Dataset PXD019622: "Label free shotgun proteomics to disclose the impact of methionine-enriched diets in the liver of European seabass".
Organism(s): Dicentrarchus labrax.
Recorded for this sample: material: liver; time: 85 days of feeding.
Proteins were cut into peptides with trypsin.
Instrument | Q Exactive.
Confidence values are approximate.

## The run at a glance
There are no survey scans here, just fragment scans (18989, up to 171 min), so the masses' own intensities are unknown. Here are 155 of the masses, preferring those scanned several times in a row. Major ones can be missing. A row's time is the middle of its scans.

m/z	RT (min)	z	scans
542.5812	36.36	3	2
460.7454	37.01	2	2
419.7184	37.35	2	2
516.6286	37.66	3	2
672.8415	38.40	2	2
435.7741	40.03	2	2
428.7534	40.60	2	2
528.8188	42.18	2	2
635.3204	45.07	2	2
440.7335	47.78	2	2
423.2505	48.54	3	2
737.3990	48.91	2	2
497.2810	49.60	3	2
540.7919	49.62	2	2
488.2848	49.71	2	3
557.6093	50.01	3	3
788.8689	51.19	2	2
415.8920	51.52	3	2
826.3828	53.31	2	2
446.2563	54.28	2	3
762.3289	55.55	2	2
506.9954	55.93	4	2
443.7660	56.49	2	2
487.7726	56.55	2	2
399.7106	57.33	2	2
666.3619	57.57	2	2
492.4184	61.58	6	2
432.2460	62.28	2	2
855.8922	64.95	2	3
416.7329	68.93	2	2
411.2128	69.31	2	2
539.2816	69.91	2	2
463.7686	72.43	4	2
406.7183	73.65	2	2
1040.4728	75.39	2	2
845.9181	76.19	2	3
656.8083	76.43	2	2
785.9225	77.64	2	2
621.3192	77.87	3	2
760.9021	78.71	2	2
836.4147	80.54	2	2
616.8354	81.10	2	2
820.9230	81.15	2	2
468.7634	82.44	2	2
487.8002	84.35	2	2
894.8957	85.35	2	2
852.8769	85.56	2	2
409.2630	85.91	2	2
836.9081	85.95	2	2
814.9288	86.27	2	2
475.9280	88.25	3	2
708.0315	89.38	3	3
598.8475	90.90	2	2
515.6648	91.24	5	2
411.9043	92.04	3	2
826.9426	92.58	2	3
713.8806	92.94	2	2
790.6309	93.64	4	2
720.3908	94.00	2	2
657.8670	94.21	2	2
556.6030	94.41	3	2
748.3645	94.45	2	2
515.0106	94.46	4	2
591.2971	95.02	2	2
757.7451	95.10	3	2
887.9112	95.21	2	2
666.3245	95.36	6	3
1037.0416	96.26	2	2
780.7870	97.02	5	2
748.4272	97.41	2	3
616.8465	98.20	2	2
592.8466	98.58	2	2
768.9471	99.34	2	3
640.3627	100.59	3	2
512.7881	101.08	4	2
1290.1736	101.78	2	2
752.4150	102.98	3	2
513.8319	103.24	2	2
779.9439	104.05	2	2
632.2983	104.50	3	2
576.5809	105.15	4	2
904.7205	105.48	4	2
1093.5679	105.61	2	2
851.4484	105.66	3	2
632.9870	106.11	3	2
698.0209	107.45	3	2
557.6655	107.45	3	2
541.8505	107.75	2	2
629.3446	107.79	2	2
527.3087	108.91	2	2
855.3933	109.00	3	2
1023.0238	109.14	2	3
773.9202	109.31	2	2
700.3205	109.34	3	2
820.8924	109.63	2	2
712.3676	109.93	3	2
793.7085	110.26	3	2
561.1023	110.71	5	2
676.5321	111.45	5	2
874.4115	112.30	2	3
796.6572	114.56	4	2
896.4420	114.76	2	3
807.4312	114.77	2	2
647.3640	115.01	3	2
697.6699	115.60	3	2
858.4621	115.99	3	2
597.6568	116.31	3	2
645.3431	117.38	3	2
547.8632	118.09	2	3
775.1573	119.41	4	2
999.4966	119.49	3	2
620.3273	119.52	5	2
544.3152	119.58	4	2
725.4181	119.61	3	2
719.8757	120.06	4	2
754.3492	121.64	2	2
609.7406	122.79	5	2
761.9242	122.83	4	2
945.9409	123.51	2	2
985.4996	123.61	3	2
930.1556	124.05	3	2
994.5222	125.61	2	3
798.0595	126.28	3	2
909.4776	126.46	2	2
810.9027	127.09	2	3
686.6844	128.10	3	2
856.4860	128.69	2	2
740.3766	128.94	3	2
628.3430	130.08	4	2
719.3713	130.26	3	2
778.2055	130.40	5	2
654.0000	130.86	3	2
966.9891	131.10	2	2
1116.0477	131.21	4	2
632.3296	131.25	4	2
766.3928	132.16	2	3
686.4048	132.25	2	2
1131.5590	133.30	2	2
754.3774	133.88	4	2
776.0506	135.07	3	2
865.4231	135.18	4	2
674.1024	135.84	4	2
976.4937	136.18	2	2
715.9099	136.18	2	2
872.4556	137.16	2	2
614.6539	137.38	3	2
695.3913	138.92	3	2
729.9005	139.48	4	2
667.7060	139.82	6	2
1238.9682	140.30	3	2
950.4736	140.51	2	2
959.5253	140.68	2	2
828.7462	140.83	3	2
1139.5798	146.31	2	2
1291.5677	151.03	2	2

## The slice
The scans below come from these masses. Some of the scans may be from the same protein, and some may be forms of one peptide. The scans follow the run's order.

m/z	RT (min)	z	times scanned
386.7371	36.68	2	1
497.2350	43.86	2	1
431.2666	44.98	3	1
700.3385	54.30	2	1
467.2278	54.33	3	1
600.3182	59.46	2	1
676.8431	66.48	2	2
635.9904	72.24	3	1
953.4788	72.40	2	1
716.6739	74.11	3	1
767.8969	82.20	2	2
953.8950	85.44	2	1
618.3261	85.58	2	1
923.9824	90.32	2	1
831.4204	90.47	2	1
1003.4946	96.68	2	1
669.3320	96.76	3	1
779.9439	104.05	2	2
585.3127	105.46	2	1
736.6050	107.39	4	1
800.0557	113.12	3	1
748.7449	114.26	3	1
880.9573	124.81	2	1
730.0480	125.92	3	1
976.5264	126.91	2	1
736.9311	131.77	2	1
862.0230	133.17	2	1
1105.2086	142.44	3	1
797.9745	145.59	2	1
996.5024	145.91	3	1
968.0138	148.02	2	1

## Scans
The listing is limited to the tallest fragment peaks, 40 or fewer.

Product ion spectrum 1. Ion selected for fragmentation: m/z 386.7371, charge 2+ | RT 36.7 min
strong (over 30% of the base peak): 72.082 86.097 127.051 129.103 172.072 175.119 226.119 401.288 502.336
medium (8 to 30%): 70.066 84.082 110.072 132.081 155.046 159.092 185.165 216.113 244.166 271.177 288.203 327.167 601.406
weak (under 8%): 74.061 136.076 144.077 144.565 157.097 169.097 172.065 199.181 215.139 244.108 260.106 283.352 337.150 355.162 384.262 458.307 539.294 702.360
Ion assignments: 72.082: imm. V | 172.072: b2 | 502.336: y4 | 86.097: imm. L/I | 401.288: y3 | 175.119: y1 | 155.046: b2-NH3 | 288.203: y2 | 601.406: y5 | 271.177: y2-NH3 | 355.162: b4-NH3 | 74.061: imm. T | 215.139: internal TL | 144.077: a2 | 384.262: y3-NH3
Candidate: GNVTLLR - 0.99

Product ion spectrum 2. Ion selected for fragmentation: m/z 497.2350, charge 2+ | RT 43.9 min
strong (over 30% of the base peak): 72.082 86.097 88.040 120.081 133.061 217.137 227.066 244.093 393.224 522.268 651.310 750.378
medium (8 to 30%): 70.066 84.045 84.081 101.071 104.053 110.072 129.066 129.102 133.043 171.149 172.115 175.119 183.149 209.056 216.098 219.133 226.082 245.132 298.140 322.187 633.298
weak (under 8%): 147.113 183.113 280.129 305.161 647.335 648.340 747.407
Ion assignments: 244.093: b2 | 651.310: y5 | 72.082: imm. V | 750.378: y6 | 88.040: a1 | 120.081: imm. F | 522.268: y4 | 393.224: y3 | 227.066: b2-NH3 | 175.119: y1 | 226.082: b2-H2O | 84.045: imm. E-H2O | 633.298: y5-H2O | 322.187: y2 | 216.098: a2 | 101.071: imm. Q | 305.161: y2-NH3
Candidate: DQVEEAFR - 0.99

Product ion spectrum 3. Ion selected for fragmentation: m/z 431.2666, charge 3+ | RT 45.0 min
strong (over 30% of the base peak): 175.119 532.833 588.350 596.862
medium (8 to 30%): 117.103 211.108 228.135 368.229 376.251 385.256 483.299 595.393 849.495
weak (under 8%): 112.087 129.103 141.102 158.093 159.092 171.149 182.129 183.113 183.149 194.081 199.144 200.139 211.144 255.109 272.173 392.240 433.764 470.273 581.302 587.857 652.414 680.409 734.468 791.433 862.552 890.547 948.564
Ion assignments: 532.833: y9 2+ | 596.862: y10 2+ | 588.350: y10-NH3 2+ | 175.119: y1 | 483.299: y8 2+ | 376.251: y6 2+ | 595.393: y5 | 228.135: b2 | 211.108: b2-NH3 | 385.256: y3 | 849.495: y7-NH3 | 368.229: y3-NH3 | 587.857: y10-H2O 2+ | 171.149: internal VV-CO | 200.139: a2 | 183.149: internal PI-CO | 433.764: y7 2+ | 470.273: internal VVDR | 948.564: y8-NH3 | 112.087: imm. R-NH3 | 211.144: internal PI | 158.093: y1-NH3 | 199.144: internal VV | 734.468: y6-NH3
Candidate: VQVVDRPIPIR - 0.99

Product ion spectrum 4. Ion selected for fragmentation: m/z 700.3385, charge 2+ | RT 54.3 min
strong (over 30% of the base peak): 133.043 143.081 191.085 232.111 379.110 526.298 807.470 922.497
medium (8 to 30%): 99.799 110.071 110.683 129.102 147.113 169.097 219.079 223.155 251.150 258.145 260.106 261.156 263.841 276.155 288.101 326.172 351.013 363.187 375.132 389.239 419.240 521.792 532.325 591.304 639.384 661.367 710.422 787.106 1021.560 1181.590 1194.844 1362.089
Ion assignments: 807.470: y7 | 133.043: imm. C(cam) | 191.085: a2 | 922.497: y8 | 232.111: internal C(cam)V-CO | 526.298: y4 | 379.110: b3 | 375.132: internal C(cam)VD | 219.079: b2 | 1021.560: y9 | 661.367: internal PAIHLE | 260.106: internal C(cam)V | 419.240: internal PAIH | 1181.590: y10 | 129.102: y1-H2O | 532.325: internal PAIHL | 147.113: y1 | 639.384: y5 | 258.145: y2-H2O | 389.239: y3 | 110.071: imm. H | 591.304: y10 2+ | 251.150: internal IH | 276.155: y2 | 169.097: internal PA | 223.155: internal IH-CO | 710.422: y6
Candidate: SMC(cam)VDPAIHLEK - 0.99

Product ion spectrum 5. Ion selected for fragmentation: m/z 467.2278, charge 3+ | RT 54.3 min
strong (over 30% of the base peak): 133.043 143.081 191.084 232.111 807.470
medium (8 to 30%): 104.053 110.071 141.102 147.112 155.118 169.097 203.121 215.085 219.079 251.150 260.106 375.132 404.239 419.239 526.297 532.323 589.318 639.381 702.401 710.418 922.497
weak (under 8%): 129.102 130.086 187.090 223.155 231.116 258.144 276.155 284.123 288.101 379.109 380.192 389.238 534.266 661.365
Same neutral mass as scan 4, at another charge and at about the same time. Shared peaks include that scan's y1, y2, y3, y4, y5, y6, y7 and y8.
Ion assignments: 191.084: a2 | 807.470: y7 | 133.043: imm. C(cam) | 526.297: y4 | 404.239: y7 2+ | 375.132: internal C(cam)VD | 922.497: y8 | 639.381: y5 | 710.418: y6 | 147.112: y1 | 110.071: imm. H | 419.239: internal PAIH | 104.053: imm. M | 219.079: b2 | 532.323: internal PAIHL | 276.155: y2 | 661.365: internal PAIHLE | 129.102: y1-H2O | 389.238: y3 | 258.144: y2-H2O | 130.086: y1-NH3 | 284.123: internal DPA | 379.109: b3 | 380.192: internal HLE
Candidate: SMC(cam)VDPAIHLEK - 0.99

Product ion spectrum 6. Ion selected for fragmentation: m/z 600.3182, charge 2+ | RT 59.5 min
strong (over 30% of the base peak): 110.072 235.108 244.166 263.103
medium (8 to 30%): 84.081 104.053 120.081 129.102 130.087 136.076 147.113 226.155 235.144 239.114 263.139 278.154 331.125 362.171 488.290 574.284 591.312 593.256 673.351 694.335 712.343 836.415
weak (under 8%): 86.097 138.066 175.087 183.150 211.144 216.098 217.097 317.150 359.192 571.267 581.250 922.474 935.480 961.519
Ion assignments: 110.072: imm. H | 147.113: y1 | 488.290: y4 | 129.102: y1-H2O | 712.343: b6 | 278.154: y2 | 84.081: imm. K-NH3 | 239.114: b2 | 130.087: y1-NH3 | 104.053: imm. M | 694.335: b6-H2O | 591.312: p-H2O 2+ | 86.097: imm. L/I | 961.519: y8 | 581.250: b5-H2O | 922.474: b8
Candidate: HTC(cam)SILPLMK - 0.90
Likely also present: DFVYVSQDPK/2 at m/z 599.29, with 244.166: y2 | 263.103: b2 | 359.192: y3 | 362.171: b3 | 574.284: y5 | 673.351: y6 | 836.415: y7 | 935.480: y8

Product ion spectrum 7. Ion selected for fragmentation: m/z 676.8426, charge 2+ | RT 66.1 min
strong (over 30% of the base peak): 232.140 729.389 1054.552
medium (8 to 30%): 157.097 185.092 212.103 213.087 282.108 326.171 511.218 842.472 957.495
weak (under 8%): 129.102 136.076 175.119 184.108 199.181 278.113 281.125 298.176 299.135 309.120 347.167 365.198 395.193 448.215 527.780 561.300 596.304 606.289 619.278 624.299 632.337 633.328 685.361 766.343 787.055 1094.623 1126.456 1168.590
Ion assignments: 729.389: y7 | 1054.552: y10 | 232.140: y2 | 185.092: b2 | 842.472: y8 | 212.103: internal PN | 157.097: a2 | 213.087: internal PD | 511.218: b5 | 282.108: b3-NH3 | 957.495: y9 | 326.171: internal PDI | 596.304: a6 | 299.135: b3 | 175.119: y1 | 561.300: y5 | 1168.590: y11 | 527.780: y10 2+ | 624.299: b6 | 633.328: y12 2+ | 606.289: b6-H2O | 184.108: internal PN-CO | 347.167: y3 | 365.198: y7 2+ | 632.337: y6 | 448.215: y4 | 281.125: b3-H2O
Candidate: SPNPDIPALTDGR - 0.99

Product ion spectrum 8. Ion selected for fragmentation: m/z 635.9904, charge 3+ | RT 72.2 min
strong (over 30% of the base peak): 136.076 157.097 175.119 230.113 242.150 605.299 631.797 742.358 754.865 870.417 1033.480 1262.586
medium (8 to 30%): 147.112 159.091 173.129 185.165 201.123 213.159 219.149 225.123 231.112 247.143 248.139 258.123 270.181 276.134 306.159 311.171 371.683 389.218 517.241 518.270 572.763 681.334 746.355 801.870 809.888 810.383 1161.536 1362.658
Ion assignments: 742.358: y6 | 1033.480: y8 | 242.150: internal IQ | 605.299: y5 | 870.417: y7 | 754.865: y12 2+ | 631.797: y10 2+ | 1262.586: y10 | 175.119: y1 | 157.097: b2 | 230.113: internal TQ | 136.076: imm. Y | 810.383: y13-NH3 2+ | 1161.536: y9 | 185.165: internal VI-CO | 270.181: b3 | 219.149: internal FV-CO | 681.334: y11 2+ | 276.134: internal QF | 248.139: internal QF-CO | 247.143: internal FV | 572.763: y9-NH3 2+ | 201.123: internal VT | 518.270: y4 | 213.159: internal VI | 517.241: y8 2+ | 809.888: y13-H2O 2+ | 746.355: y12-NH3 2+ | 371.683: y6 2+ | 389.218: internal IQF | 173.129: internal VT-CO
Candidate: GVIQFVTQYQHSNTQR - 0.99

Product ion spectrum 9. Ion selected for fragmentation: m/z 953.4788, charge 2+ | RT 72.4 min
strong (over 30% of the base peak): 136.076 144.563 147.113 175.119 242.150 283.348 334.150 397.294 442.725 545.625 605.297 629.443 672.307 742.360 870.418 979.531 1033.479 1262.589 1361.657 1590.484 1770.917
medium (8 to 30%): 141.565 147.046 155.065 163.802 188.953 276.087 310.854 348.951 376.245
Same neutral mass as scan 8, at another charge and at about the same time. Shared peaks include that scan's y1, y5, y6, y7, y8 and y10.
Ion assignments: 1262.589: y10 | 1361.657: y11 | 1033.479: y8 | 742.360: y6 | 175.119: y1 | 870.418: y7 | 605.297: y5 | 242.150: internal IQ | 136.076: imm. Y
Candidate: GVIQFVTQYQHSNTQR - 0.90

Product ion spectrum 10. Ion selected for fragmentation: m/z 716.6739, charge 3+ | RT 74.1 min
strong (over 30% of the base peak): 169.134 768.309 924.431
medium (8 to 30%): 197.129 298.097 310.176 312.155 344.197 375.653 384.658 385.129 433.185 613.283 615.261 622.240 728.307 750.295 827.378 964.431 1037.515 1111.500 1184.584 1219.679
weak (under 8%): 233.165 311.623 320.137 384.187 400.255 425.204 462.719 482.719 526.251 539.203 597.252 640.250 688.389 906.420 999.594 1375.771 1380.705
Ion assignments: 924.431: y8 | 768.309: b7 | 169.134: internal PV-CO | 1184.584: y10 | 197.129: internal PV | 615.261: internal PVDSTD | 728.307: y6 | 750.295: b7-H2O | 298.097: b2 | 310.176: y2 | 385.129: b3 | 613.283: y5 | 964.431: b9 | 344.197: internal PVF | 1037.515: y9 | 312.155: internal PVD | 384.658: b7 2+ | 1111.500: b10 | 433.185: b8 2+ | 375.653: b7-H2O 2+ | 827.378: y7 | 622.240: b6-H2O | 311.623: b6-H2O 2+ | 462.719: y8 2+ | 1380.705: y12 | 539.203: b5 | 906.420: y8-H2O | 384.187: internal PGTQ | 640.250: b6 | 482.719: b9 2+ | 526.251: y4 | 425.204: y3
Candidate: C(cam)HSPGTQPVFLPVDSTDYK - 0.99
Likely also present: VDNAC(cam)LVGVGYTQTLRPGVK/3 at m/z 716.38, with 400.255: y4 | 999.594: y9 | 1219.679: y11 | 1375.771: y13

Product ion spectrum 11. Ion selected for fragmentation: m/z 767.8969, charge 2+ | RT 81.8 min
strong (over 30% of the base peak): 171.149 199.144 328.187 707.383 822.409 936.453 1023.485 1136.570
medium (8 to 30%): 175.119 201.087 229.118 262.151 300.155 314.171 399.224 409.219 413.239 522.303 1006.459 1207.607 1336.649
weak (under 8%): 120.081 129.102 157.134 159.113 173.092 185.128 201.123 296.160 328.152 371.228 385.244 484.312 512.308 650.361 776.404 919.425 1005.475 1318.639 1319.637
Ion assignments: 1023.485: y9 | 171.149: a2 | 199.144: b2 | 707.383: y6 | 936.453: y8 | 328.187: b3 | 1136.570: y10 | 822.409: y7 | 399.224: b4 | 300.155: internal VEA | 1207.607: y11 | 1336.649: y12 | 409.219: y3 | 262.151: y2 | 522.303: y4 | 201.087: internal EA | 413.239: internal VEAL | 229.118: internal VE | 1006.459: y9-NH3 | 175.119: y1 | 314.171: internal EAL | 201.123: internal LS | 296.160: internal EAL-H2O | 919.425: y8-NH3 | 650.361: y5 | 173.092: internal EA-CO | 1005.475: y9-H2O | 157.134: internal AL-CO | 1319.637: y12-H2O iso1 | 371.228: a4 | 120.081: imm. F | 185.128: internal AL | 512.308: b5 | 1318.639: y12-H2O | 484.312: a5
Candidate: VVEALSNDGQLFSR - 0.99

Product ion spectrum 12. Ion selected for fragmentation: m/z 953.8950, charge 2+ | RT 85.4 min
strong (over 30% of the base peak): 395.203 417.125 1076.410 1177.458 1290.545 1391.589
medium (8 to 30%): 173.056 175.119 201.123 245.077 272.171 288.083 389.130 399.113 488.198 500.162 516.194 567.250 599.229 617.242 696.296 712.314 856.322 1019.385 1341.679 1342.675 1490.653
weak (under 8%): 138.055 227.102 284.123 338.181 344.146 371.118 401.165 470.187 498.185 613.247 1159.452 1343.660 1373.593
Ion assignments: 1177.458: y10 | 1391.589: y12 | 1076.410: y9 | 395.203: y3 | 1290.545: y11 | 417.125: b4 | 288.083: b3 | 599.229: b6-H2O | 567.250: y5 | 245.077: internal DE | 617.242: b6 | 516.194: b5 | 389.130: a4 | 488.198: a5 | 712.314: b7-H2O | 173.056: b2 | 175.119: y1 | 399.113: b4-H2O | 1490.653: y13 | 1019.385: y8 | 201.123: internal VT | 696.296: y6 | 856.322: y7 | 344.146: internal DEV | 1159.452: y10-H2O | 401.165: internal GDEV | 338.181: y2 | 498.185: b5-H2O
Candidate: DGDEVTITGYC(cam)EGDGYR - 0.99

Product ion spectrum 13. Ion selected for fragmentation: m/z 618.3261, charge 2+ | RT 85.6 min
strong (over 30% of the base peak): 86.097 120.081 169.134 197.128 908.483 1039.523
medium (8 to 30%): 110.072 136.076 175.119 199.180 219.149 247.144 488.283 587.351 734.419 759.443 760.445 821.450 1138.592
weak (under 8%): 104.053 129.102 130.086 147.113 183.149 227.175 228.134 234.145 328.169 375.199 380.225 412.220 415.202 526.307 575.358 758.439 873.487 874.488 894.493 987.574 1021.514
Ion assignments: 169.134: a2 | 86.097: imm. L/I | 197.128: b2 | 1039.523: y9 | 120.081: imm. F | 908.483: y8 | 219.149: internal FV-CO | 247.144: internal FV | 821.450: y7 | 175.119: y1 | 1138.592: y10 | 734.419: y6 | 488.283: y4 | 587.351: y5 | 328.169: b3 | 375.199: y3 | 104.053: imm. M | 1021.514: y9-H2O | 415.202: b4
Candidate: PVMSSFVLAER - 0.99

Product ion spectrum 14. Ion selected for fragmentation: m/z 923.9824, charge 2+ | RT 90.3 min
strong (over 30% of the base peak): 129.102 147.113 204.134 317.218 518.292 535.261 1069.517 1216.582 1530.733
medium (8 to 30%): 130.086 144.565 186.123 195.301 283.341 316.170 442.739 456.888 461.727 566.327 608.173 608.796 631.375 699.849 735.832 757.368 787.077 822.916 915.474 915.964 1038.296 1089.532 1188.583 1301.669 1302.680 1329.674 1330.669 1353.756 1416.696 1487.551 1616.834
Ion assignments: 204.134: y2 | 129.102: y1-H2O | 535.261: b9 2+ | 317.218: y3 | 1530.733: b13 | 147.113: y1 | 518.292: y5 | 1069.517: b9 | 1216.582: b10 | 1330.669: b11 iso1 | 1302.680: a11 iso1 | 699.849: b12-H2O 2+ | 608.796: b10 2+ | 1301.669: a11 | 461.727: b8 2+ | 1329.674: b11 | 1188.583: a10 | 130.086: y1-NH3 | 1416.696: b12 | 757.368: b13-NH3 2+ | 915.474: p-NH3 2+ | 186.123: y2-H2O | 631.375: y6
Candidate: RGHTNNLEFFLSNIGK - 0.99

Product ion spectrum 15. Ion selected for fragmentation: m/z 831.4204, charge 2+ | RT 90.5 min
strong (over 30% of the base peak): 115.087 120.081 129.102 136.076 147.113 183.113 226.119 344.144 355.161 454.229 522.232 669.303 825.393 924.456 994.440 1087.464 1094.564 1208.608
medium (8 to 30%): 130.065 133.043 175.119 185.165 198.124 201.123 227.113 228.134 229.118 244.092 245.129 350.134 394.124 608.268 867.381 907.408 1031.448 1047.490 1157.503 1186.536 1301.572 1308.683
Ion assignments: 226.119: b2 | 355.161: b3 | 825.393: y7 | 669.303: y5 | 120.081: imm. F | 924.456: y8 | 1208.608: y11 | 454.229: b4 | 129.102: y1-H2O | 1094.564: y10 | 522.232: y4 | 147.113: y1 | 198.124: a2 | 201.123: internal EV-CO | 229.118: internal EV | 133.043: imm. C(cam) | 608.268: b6-NH3
Candidate: PQEVNGIVGVFC(cam)QSK - 0.99

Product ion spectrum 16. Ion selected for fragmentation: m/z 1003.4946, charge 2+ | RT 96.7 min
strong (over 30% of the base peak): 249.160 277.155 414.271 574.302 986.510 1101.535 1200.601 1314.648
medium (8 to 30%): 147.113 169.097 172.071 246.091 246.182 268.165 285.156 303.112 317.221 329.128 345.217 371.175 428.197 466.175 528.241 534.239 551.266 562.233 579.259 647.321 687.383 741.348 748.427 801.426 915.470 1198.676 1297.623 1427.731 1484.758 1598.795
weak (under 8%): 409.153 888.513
Ion assignments: 414.271: y4 | 1314.648: y12 | 1101.535: y10 | 574.302: y5 | 249.160: a2 | 277.155: b2 | 1200.601: y11 | 986.510: y9 | 285.156: internal NGI | 303.112: internal MNG | 915.470: y8 | 329.128: internal C(cam)PA | 1484.758: y14 | 371.175: internal IC(cam)P | 579.259: b5 | 169.097: internal PA | 246.091: internal MN | 268.165: internal PAV | 801.426: y7 | 428.197: internal C(cam)PAV | 687.383: y6 | 551.266: y10 2+ | 317.221: y3 | 246.182: y2 | 172.071: internal NG | 1297.623: y12-NH3 | 562.233: b5-NH3 | 147.113: y1 | 466.175: internal YMNG | 1427.731: y13 | 1598.795: y15 | 409.153: internal YMN
Candidate: IYMNGINVDANNIC(cam)PAVK - 0.99

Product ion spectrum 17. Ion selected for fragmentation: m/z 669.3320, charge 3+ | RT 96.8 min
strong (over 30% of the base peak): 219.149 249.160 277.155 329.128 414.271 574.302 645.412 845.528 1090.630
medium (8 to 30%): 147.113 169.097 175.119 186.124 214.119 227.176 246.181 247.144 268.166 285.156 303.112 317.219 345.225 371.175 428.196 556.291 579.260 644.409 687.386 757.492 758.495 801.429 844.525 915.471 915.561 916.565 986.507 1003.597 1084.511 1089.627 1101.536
The same neutral mass as scan 16, at another charge and at about the same time. The peaks in common include that scan's y3, y4, y5, y6, y7, y8, y9 and y10.
Ion assignments: 414.271: y4 | 574.302: y5 | 249.160: a2 | 277.155: b2 | 329.128: internal C(cam)PA | 687.386: y6 | 169.097: internal PA | 285.156: internal NGI | 801.429: y7 | 147.113: y1 | 1101.536: y10 | 915.471: y8 | 186.124: internal NV-CO | 246.181: y2 | 268.166: internal PAV | 428.196: internal C(cam)PAV | 579.260: b5 | 214.119: internal NV | 303.112: internal MNG | 371.175: internal IC(cam)P | 1084.511: y10-NH3 | 317.219: y3 | 986.507: y9
Candidate: IYMNGINVDANNIC(cam)PAVK - 0.99

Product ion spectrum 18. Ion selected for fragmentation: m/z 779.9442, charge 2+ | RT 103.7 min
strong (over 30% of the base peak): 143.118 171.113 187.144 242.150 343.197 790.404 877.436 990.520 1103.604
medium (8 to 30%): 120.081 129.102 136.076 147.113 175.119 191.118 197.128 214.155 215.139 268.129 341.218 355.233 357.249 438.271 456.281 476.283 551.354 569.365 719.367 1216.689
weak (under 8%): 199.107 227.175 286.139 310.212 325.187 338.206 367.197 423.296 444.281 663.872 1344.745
Ion assignments: 877.436: y8 | 990.520: y9 | 242.150: internal LQ | 1103.604: y10 | 343.197: b3 | 187.144: a2 | 790.404: y7 | 1216.689: y11 | 215.139: b2 | 456.281: b4 | 719.367: y6 | 197.128: b2-H2O | 175.119: y1 | 355.233: internal LQL | 476.283: y4 | 214.155: internal LQ-CO | 569.365: b5 | 551.354: b5-H2O | 438.271: b4-H2O | 227.175: internal LL | 663.872: y12-H2O 2+ | 1344.745: y12 | 325.187: b3-H2O
Candidate: TLQLLLSANESTLR - 0.99

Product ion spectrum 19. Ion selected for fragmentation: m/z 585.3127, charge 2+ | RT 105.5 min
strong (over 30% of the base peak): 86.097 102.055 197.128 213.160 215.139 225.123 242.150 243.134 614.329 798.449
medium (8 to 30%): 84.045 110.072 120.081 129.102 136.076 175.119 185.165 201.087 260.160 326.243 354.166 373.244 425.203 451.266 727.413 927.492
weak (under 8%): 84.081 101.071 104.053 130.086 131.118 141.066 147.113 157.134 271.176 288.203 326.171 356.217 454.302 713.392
Ion assignments: 86.097: imm. L/I | 215.139: a2 | 614.329: y4 | 102.055: a1 | 243.134: b2 | 798.449: y6 | 225.123: b2-H2O | 354.166: b3-H2O | 727.413: y5 | 451.266: y3 | 175.119: y1 | 927.492: y7 | 84.045: imm. E-H2O | 136.076: imm. Y | 201.087: internal EA | 425.203: b4-H2O | 288.203: y2 | 271.176: y2-NH3
Candidate: ELEALYYLR - 0.99

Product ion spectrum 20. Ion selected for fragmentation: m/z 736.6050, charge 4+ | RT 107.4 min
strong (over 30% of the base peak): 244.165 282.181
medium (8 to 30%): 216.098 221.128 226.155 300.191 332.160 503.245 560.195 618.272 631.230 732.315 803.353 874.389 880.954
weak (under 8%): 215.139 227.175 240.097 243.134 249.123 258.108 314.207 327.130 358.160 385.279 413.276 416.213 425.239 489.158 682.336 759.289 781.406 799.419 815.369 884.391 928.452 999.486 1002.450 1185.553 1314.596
Ion assignments: 244.165: y2 | 282.181: b3-H2O | 803.353: y8 | 732.315: y7 | 874.389: y9 | 226.155: y2-H2O | 216.098: internal SQ | 503.245: y5 | 300.191: b3 | 618.272: y6 | 243.134: internal LE | 358.160: internal LED | 215.139: internal LE-CO | 227.175: internal IL | 781.406: b8-H2O | 799.419: b8 | 258.108: internal DAA | 314.207: internal SIL | 1002.450: y10 | 416.213: y4 | 413.276: b4 | 385.279: a4
Candidate: VSILEDAALDSFHSQISQQAANDSGDPK - 0.90

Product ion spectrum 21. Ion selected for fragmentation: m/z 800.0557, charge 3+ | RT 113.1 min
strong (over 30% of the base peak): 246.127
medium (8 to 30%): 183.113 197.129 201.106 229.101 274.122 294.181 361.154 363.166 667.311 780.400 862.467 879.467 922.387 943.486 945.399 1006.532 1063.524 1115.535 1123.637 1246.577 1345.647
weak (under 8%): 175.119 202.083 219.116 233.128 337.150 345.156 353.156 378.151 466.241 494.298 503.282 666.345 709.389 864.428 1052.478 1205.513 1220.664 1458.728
Ion assignments: 246.127: a2 | 1246.577: y11 | 1115.535: y10 | 274.122: b2 | 1345.647: y12 | 361.154: b3 | 294.181: y2 | 363.166: internal FNT | 943.486: y8 | 709.389: y6 | 1458.728: y13 | 345.156: internal FNT-H2O | 494.298: y4 | 353.156: internal TGGH | 202.083: internal SN
Candidate: C(cam)LSNLTGGHIVMGDSFNTSLFK - 0.90

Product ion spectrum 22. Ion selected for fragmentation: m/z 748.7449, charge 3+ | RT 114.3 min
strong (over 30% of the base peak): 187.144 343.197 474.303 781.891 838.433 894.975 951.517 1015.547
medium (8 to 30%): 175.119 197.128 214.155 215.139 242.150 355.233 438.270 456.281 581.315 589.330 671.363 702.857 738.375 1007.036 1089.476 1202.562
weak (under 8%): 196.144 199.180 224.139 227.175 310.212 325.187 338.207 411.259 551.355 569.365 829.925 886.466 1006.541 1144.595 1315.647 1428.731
Relative to scan 18, this peptide measures about 685.34 Da heavier. Shared peaks include scan 18's b2, b3, b4, b5 and y1.
Ion assignments: 838.433: y15 2+ | 894.975: y16 2+ | 187.144: a2 | 781.891: y14 2+ | 951.517: y17 2+ | 474.303: y4 | 343.197: b3 | 1015.547: y18 2+ | 215.139: b2 | 242.150: internal LQ | 738.375: y13 2+ | 175.119: y1 | 456.281: b4 | 589.330: y5 | 1007.036: y18-NH3 2+ | 214.155: internal LQ-CO | 355.233: internal LQL | 581.315: y10 2+ | 197.128: b2-H2O | 702.857: y12 2+ | 438.270: b4-H2O | 569.365: b5 | 829.925: y15-NH3 2+ | 551.355: b5-H2O | 227.175: internal LL | 199.180: internal LL-CO | 1144.595: y10-NH3 | 325.187: b3-H2O | 886.466: y16-NH3 2+ | 1006.541: y18-H2O 2+
Candidate: TLQLLLSANESTLRDDVSLR - 0.99

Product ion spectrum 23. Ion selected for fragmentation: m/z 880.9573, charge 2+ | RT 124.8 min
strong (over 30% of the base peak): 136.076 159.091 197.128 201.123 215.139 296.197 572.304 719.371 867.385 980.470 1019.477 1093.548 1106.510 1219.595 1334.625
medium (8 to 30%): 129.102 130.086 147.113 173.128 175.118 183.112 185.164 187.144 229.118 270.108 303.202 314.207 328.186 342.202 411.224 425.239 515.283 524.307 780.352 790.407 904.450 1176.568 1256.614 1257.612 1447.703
Ion assignments: 296.197: b3-H2O | 1106.510: y11 | 572.304: y6 | 197.128: b2-H2O | 719.371: y7 | 1334.625: y13 | 215.139: b2 | 1019.477: y10 | 201.123: internal TV | 1219.595: y12 | 147.113: y1 | 515.283: y5 | 904.450: y9 | 328.186: internal VLD | 314.207: b3 | 790.407: y8 | 129.102: y1-H2O | 303.202: y3 | 187.144: a2 | 1447.703: y14 | 173.128: internal TV-CO | 524.307: b5-H2O | 130.086: y1-NH3 | 229.118: internal LD | 270.108: internal GPD | 183.112: internal TV-H2O | 342.202: internal LDL
Candidate: LTVLDLSDNAFGPDGVK - 0.99

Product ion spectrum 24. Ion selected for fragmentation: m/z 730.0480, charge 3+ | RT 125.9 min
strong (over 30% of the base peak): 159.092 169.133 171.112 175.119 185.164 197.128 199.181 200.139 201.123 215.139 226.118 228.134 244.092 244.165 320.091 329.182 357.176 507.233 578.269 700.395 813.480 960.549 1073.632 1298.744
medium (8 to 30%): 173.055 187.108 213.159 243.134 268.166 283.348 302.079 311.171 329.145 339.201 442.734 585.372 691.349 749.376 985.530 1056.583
Ion assignments: 320.091: b3 | 1298.744: y11 | 244.165: y2 | 960.549: y8 | 700.395: y6 | 813.480: y7 | 357.176: internal LEN | 1073.632: y9 | 329.182: internal NLT | 302.079: b3-H2O | 173.055: b2 | 311.171: internal NLT-H2O | 585.372: y5 | 339.201: internal PQL | 329.145: internal DVN
Candidate: DGM(ox)LENLTPQLFLDVNKPK - 0.99

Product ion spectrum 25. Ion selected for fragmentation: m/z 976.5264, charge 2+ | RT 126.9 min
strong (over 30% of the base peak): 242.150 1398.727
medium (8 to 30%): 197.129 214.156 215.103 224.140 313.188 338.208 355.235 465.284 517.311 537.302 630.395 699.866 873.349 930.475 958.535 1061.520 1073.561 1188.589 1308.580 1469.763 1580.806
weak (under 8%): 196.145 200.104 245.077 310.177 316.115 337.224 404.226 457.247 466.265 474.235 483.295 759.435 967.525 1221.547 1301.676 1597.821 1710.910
Ion assignments: 1398.727: y12 | 242.150: b2 | 1469.763: y13 | 355.235: b3 | 214.156: a2 | 958.535: y8 | 1073.561: y9 | 338.208: b3-NH3 | 1188.589: y10 | 313.188: internal LQA | 517.311: y4 | 224.140: b2-H2O | 537.302: b5-NH3 | 465.284: b4-H2O | 1580.806: y14-NH3 | 630.395: y5 | 699.866: y12 2+ | 466.265: b4-NH3 | 1597.821: y14 | 404.226: y3 | 759.435: y6 | 337.224: b3-H2O | 967.525: p-H2O 2+ | 200.104: internal QA | 1301.676: y11 | 483.295: b4 | 1710.910: y15
Candidate: QLLQAPLDDAQEILQTR - 0.99

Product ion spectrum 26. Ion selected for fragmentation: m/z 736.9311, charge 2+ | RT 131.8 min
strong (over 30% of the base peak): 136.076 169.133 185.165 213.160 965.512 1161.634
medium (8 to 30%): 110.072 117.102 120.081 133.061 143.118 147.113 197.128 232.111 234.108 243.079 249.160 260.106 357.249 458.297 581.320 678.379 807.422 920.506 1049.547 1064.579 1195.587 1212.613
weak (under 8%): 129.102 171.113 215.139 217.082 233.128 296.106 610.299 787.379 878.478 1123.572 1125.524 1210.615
Ion assignments: 213.160: b2 | 185.165: a2 | 1161.634: y10 | 965.512: y8 | 169.133: internal VP-CO | 197.128: internal VP | 357.249: y3 | 581.320: y10 2+ | 120.081: imm. F | 1064.579: y9 | 458.297: y4 | 147.113: y1 | 129.102: y1-H2O | 878.478: y7
Candidate: LVVPVSC(cam)LFTPLK - 0.99

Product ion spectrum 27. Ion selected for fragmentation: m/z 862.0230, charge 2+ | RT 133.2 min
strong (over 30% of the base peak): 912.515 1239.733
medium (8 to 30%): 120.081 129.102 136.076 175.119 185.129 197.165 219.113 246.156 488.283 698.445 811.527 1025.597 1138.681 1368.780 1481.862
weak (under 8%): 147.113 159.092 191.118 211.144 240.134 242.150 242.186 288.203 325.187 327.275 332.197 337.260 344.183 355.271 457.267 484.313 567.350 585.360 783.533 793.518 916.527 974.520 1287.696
Ion assignments: 912.515: y8 | 1239.733: y11 | 1025.597: y9 | 811.527: b7 | 488.283: y4 | 246.156: y2 | 1481.862: y13 | 1368.780: y12 | 1138.681: y10 | 698.445: b6 | 175.119: y1 | 355.271: b3 | 242.186: b2 | 337.260: b3-H2O | 327.275: a3 | 211.144: internal LP | 567.350: b5-H2O | 793.518: b7-H2O | 484.313: b4 | 457.267: internal LLET | 344.183: internal LET | 585.360: b5 | 783.533: a7
Candidate: KLLETLLPLVDLEAR - 0.99

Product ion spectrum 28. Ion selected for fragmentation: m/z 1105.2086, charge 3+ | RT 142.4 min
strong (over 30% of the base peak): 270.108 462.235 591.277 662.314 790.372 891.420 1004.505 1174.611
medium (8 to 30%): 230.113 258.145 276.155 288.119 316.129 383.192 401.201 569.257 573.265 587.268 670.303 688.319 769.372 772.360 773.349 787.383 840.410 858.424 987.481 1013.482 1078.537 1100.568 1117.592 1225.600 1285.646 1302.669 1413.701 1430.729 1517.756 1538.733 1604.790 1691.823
Ion assignments: 891.420: y7 | 1174.611: y10 | 1004.505: y8 | 662.314: y5 | 462.235: y3 | 591.277: y4 | 270.108: b3-H2O | 790.372: y6 | 1302.669: y11 | 288.119: b3 | 1691.823: y15 | 1285.646: y11-NH3 | 769.372: b8-H2O | 1517.756: y13 | 840.410: b9-H2O | 1117.592: y9 | 987.481: b10-H2O | 276.155: y2 | 383.192: b4-H2O | 258.145: y2-H2O | 1604.790: y14 | 773.349: y6-NH3 | 230.113: internal TQ | 670.303: b7-H2O | 858.424: b9 | 1100.568: b11-H2O | 1413.701: y12-NH3 | 787.383: b8 | 573.265: y4-H2O | 569.257: b6-H2O | 587.268: b6 | 688.319: b7 | 316.129: internal EW | 772.360: y6-H2O | 1430.729: y12 | 401.201: b4
Candidate: GETLGETVAFLSSTTQSSSQQGLLTQAEWEK - 0.99

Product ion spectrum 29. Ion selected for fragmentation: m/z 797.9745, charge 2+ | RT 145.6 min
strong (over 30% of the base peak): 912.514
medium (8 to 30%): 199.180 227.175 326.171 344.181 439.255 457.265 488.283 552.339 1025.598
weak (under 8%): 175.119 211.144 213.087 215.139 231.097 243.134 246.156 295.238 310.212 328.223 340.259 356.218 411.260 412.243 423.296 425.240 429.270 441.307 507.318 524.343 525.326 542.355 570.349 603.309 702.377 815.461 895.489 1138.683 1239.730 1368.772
Against scan 27, the neutral mass is about 128.10 Da lighter. Shared peaks include scan 27's y1, y2, y4, y8, y9, y10, y11 and y12. Moved by the same mass: scan 27's b3 to 227.175 (b2 here), b4 to 356.218 (b3 here), b5 to 457.265 (b4 here), b6 to 570.349 (b5 here).
Ion assignments: 912.514: y8 | 1025.598: y9 | 227.175: b2 | 199.180: a2 | 439.255: b4-H2O | 326.171: internal LET-H2O | 457.265: b4 | 488.283: y4 | 552.339: b5-H2O | 344.181: internal LET | 246.156: y2 | 1138.683: y10 | 570.349: b5 | 1239.730: y11 | 310.212: internal PLV | 542.355: a5 | 328.223: a3 | 423.296: internal LPLV | 1368.772: y12 | 356.218: b3 | 215.139: internal TL | 213.087: internal ET-H2O | 243.134: internal LE | 603.309: y5 | 175.119: y1 | 702.377: y6 | 429.270: a4 | 211.144: internal LP | 815.461: y7 | 895.489: y8-NH3 | 425.240: internal PLVD | 231.097: internal ET
Candidate: LLETLLPLVDLEAR - 0.99

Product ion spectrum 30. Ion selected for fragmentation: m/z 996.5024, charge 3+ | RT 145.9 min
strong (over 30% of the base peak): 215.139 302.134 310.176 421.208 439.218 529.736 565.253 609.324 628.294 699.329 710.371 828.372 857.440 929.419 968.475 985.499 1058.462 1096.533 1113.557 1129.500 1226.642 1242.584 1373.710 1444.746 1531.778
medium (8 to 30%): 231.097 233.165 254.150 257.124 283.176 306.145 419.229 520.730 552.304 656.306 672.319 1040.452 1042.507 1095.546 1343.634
Ion assignments: 1113.557: y9 | 857.440: y7 | 1373.710: y11 | 310.176: y2 | 421.208: y3-H2O | 1226.642: y10 | 609.324: y5 | 710.371: y6 | 439.218: y3 | 1096.533: y9-NH3 | 985.499: y8 | 1531.778: y13 | 215.139: b2 | 1444.746: y12 | 968.475: y8-NH3 | 302.134: internal AET | 628.294: b12-NH3 2+ | 283.176: internal PGK | 672.319: b13 2+ | 1343.634: b13 | 306.145: internal SAF | 1095.546: y9-H2O | 231.097: internal ET | 552.304: y4 | 1042.507: b10 | 257.124: internal QQ | 419.229: internal LSAF
Candidate: LTPGKESEAETEALSAFIQQFTGIEYK - 0.99

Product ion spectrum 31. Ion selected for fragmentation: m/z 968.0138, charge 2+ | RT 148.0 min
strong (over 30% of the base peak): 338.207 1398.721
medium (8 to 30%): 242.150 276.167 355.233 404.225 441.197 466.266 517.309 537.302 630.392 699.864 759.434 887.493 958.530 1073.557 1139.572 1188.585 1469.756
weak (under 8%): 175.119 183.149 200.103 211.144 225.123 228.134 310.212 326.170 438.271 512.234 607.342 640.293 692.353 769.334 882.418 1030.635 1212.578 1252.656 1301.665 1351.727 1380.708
Relative to scan 25, the neutral mass is about 17.03 Da lighter. Shared peaks include that scan's y6, y8, y9, y10, y11, y12, y12 2+ and y13. Moved by the same mass: that scan's b2 to 225.123, b3 to 338.207, b4 to 466.266.
Ion assignments: 1398.721: y12 | 338.207: b3 | 242.150: internal LQ | 466.266: b4 | 537.302: b5 | 1188.585: y10 | 517.309: y4 | 958.530: y8 | 1073.557: y9 | 1469.756: y13 | 404.225: y3 | 355.233: internal LLQ | 630.392: y5 | 759.434: y6 | 276.167: y2 | 887.493: y7 | 699.864: y12 2+ | 441.197: internal PLDD | 1301.665: y11 | 310.212: a3 | 326.170: internal PLD | 175.119: y1 | 512.234: internal PLDDA | 183.149: internal PL-CO | 211.144: internal PL | 640.293: internal PLDDAQ | 1380.708: y12-H2O | 200.103: internal QA | 438.271: a4 | 225.123: b2
Candidate: (pyro)-QLLQAPLDDAQEILQTR - 0.99

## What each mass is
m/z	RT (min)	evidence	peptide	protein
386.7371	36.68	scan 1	GNVTLLR	Fatty acid synthase (A0A8P4GFA7)
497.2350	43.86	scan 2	DQVEEAFR	Fatty acid synthase (A0A8P4GFA7)
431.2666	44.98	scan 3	VQVVDRPIPIR	Fatty acid synthase (A0A8P4GFA7)
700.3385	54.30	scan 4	SMC(cam)VDPAIHLEK	Fatty acid synthase (A0A8P4GFA7)
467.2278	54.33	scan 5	SMC(cam)VDPAIHLEK	Fatty acid synthase (A0A8P4GFA7)
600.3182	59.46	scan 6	HTC(cam)SILPLMK	Fatty acid synthase (A0A8P4GFA7)
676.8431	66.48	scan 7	SPNPDIPALTDGR	Fatty acid synthase (A0A8P4GFA7)
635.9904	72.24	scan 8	GVIQFVTQYQHSNTQR	sec23b
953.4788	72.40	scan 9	GVIQFVTQYQHSNTQR	sec23b
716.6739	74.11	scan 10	C(cam)HSPGTQPVFLPVDSTDYK	Fatty acid synthase (A0A8P4GFA7)
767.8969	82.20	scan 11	VVEALSNDGQLFSR	Fatty acid synthase (A0A8P4GFA7)
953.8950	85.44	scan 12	DGDEVTITGYC(cam)EGDGYR	fah
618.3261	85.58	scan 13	PVMSSFVLAER	Fatty acid synthase (A0A8P4GFA7)
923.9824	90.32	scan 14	RGHTNNLEFFLSNIGK	Fatty acid synthase (A0A8P4GFA7)
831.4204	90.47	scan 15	PQEVNGIVGVFC(cam)QSK	Fatty acid synthase (A0A8P4GFA7)
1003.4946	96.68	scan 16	IYMNGINVDANNIC(cam)PAVK	Fatty acid synthase (A0A8P4GFA7)
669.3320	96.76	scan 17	IYMNGINVDANNIC(cam)PAVK	Fatty acid synthase (A0A8P4GFA7)
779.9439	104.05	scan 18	TLQLLLSANESTLR	fah
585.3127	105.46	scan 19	ELEALYYLR	Complex 1 LYR protein domain-containing protein (A0A8C4GT85)
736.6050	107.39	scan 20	VSILEDAALDSFHSQISQQAANDSGDPK	Fatty acid synthase (A0A8P4GFA7)
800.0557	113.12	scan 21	C(cam)LSNLTGGHIVMGDSFNTSLFK	sec23b
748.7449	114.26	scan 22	TLQLLLSANESTLRDDVSLR	fah
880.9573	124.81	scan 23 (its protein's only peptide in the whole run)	LTVLDLSDNAFGPDGVK	rangap1a (rests on one peptide)
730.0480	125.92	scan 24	DGM(ox)LENLTPQLFLDVNKPK	Fatty acid synthase (A0A8P4GFA7)
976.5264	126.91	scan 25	QLLQAPLDDAQEILQTR	sec23b
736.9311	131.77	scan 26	LVVPVSC(cam)LFTPLK	sec23b
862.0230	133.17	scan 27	KLLETLLPLVDLEAR	Fatty acid synthase (A0A8P4GFA7)
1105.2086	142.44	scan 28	GETLGETVAFLSSTTQSSSQQGLLTQAEWEK	Fatty acid synthase (A0A8P4GFA7)
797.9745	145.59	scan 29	LLETLLPLVDLEAR	Fatty acid synthase (A0A8P4GFA7)
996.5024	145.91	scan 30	LTPGKESEAETEALSAFIQQFTGIEYK	Fatty acid synthase (A0A8P4GFA7)
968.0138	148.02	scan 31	(pyro)-QLLQAPLDDAQEILQTR	sec23b

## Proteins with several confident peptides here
- Scans 1, 2, 3, 4, 5, 6, 7, 10, 11, 13, 14, 15, 16, 17, 20, 24, 27, 28, 29 and 30: 18 peptides of Fatty acid synthase (A0A8P4GFA7). These scans cover residues 302-316, 361-384, 777-820, 959-986, 1058-1069, 1250-1263, 1361-1391, 1417-1435, 1844-1851, 1987-2005, 2114-2124, 2361-2402 and 2447-2453 of its 2517 residues.
- Scans 8, 9, 21, 25, 26 and 31: 4 peptides of Protein transport protein SEC23 (sec23b, A0A8C4IDX6). These scans cover residues 34-46, 363-384, 478-493 and 684-700 of its 766 residues.
- Scans 12, 18 and 22: 3 peptides of Fumarylacetoacetase (fah, A0A8C4E9U9). These scans cover residues 105-124 and 406-422 of its 438 residues.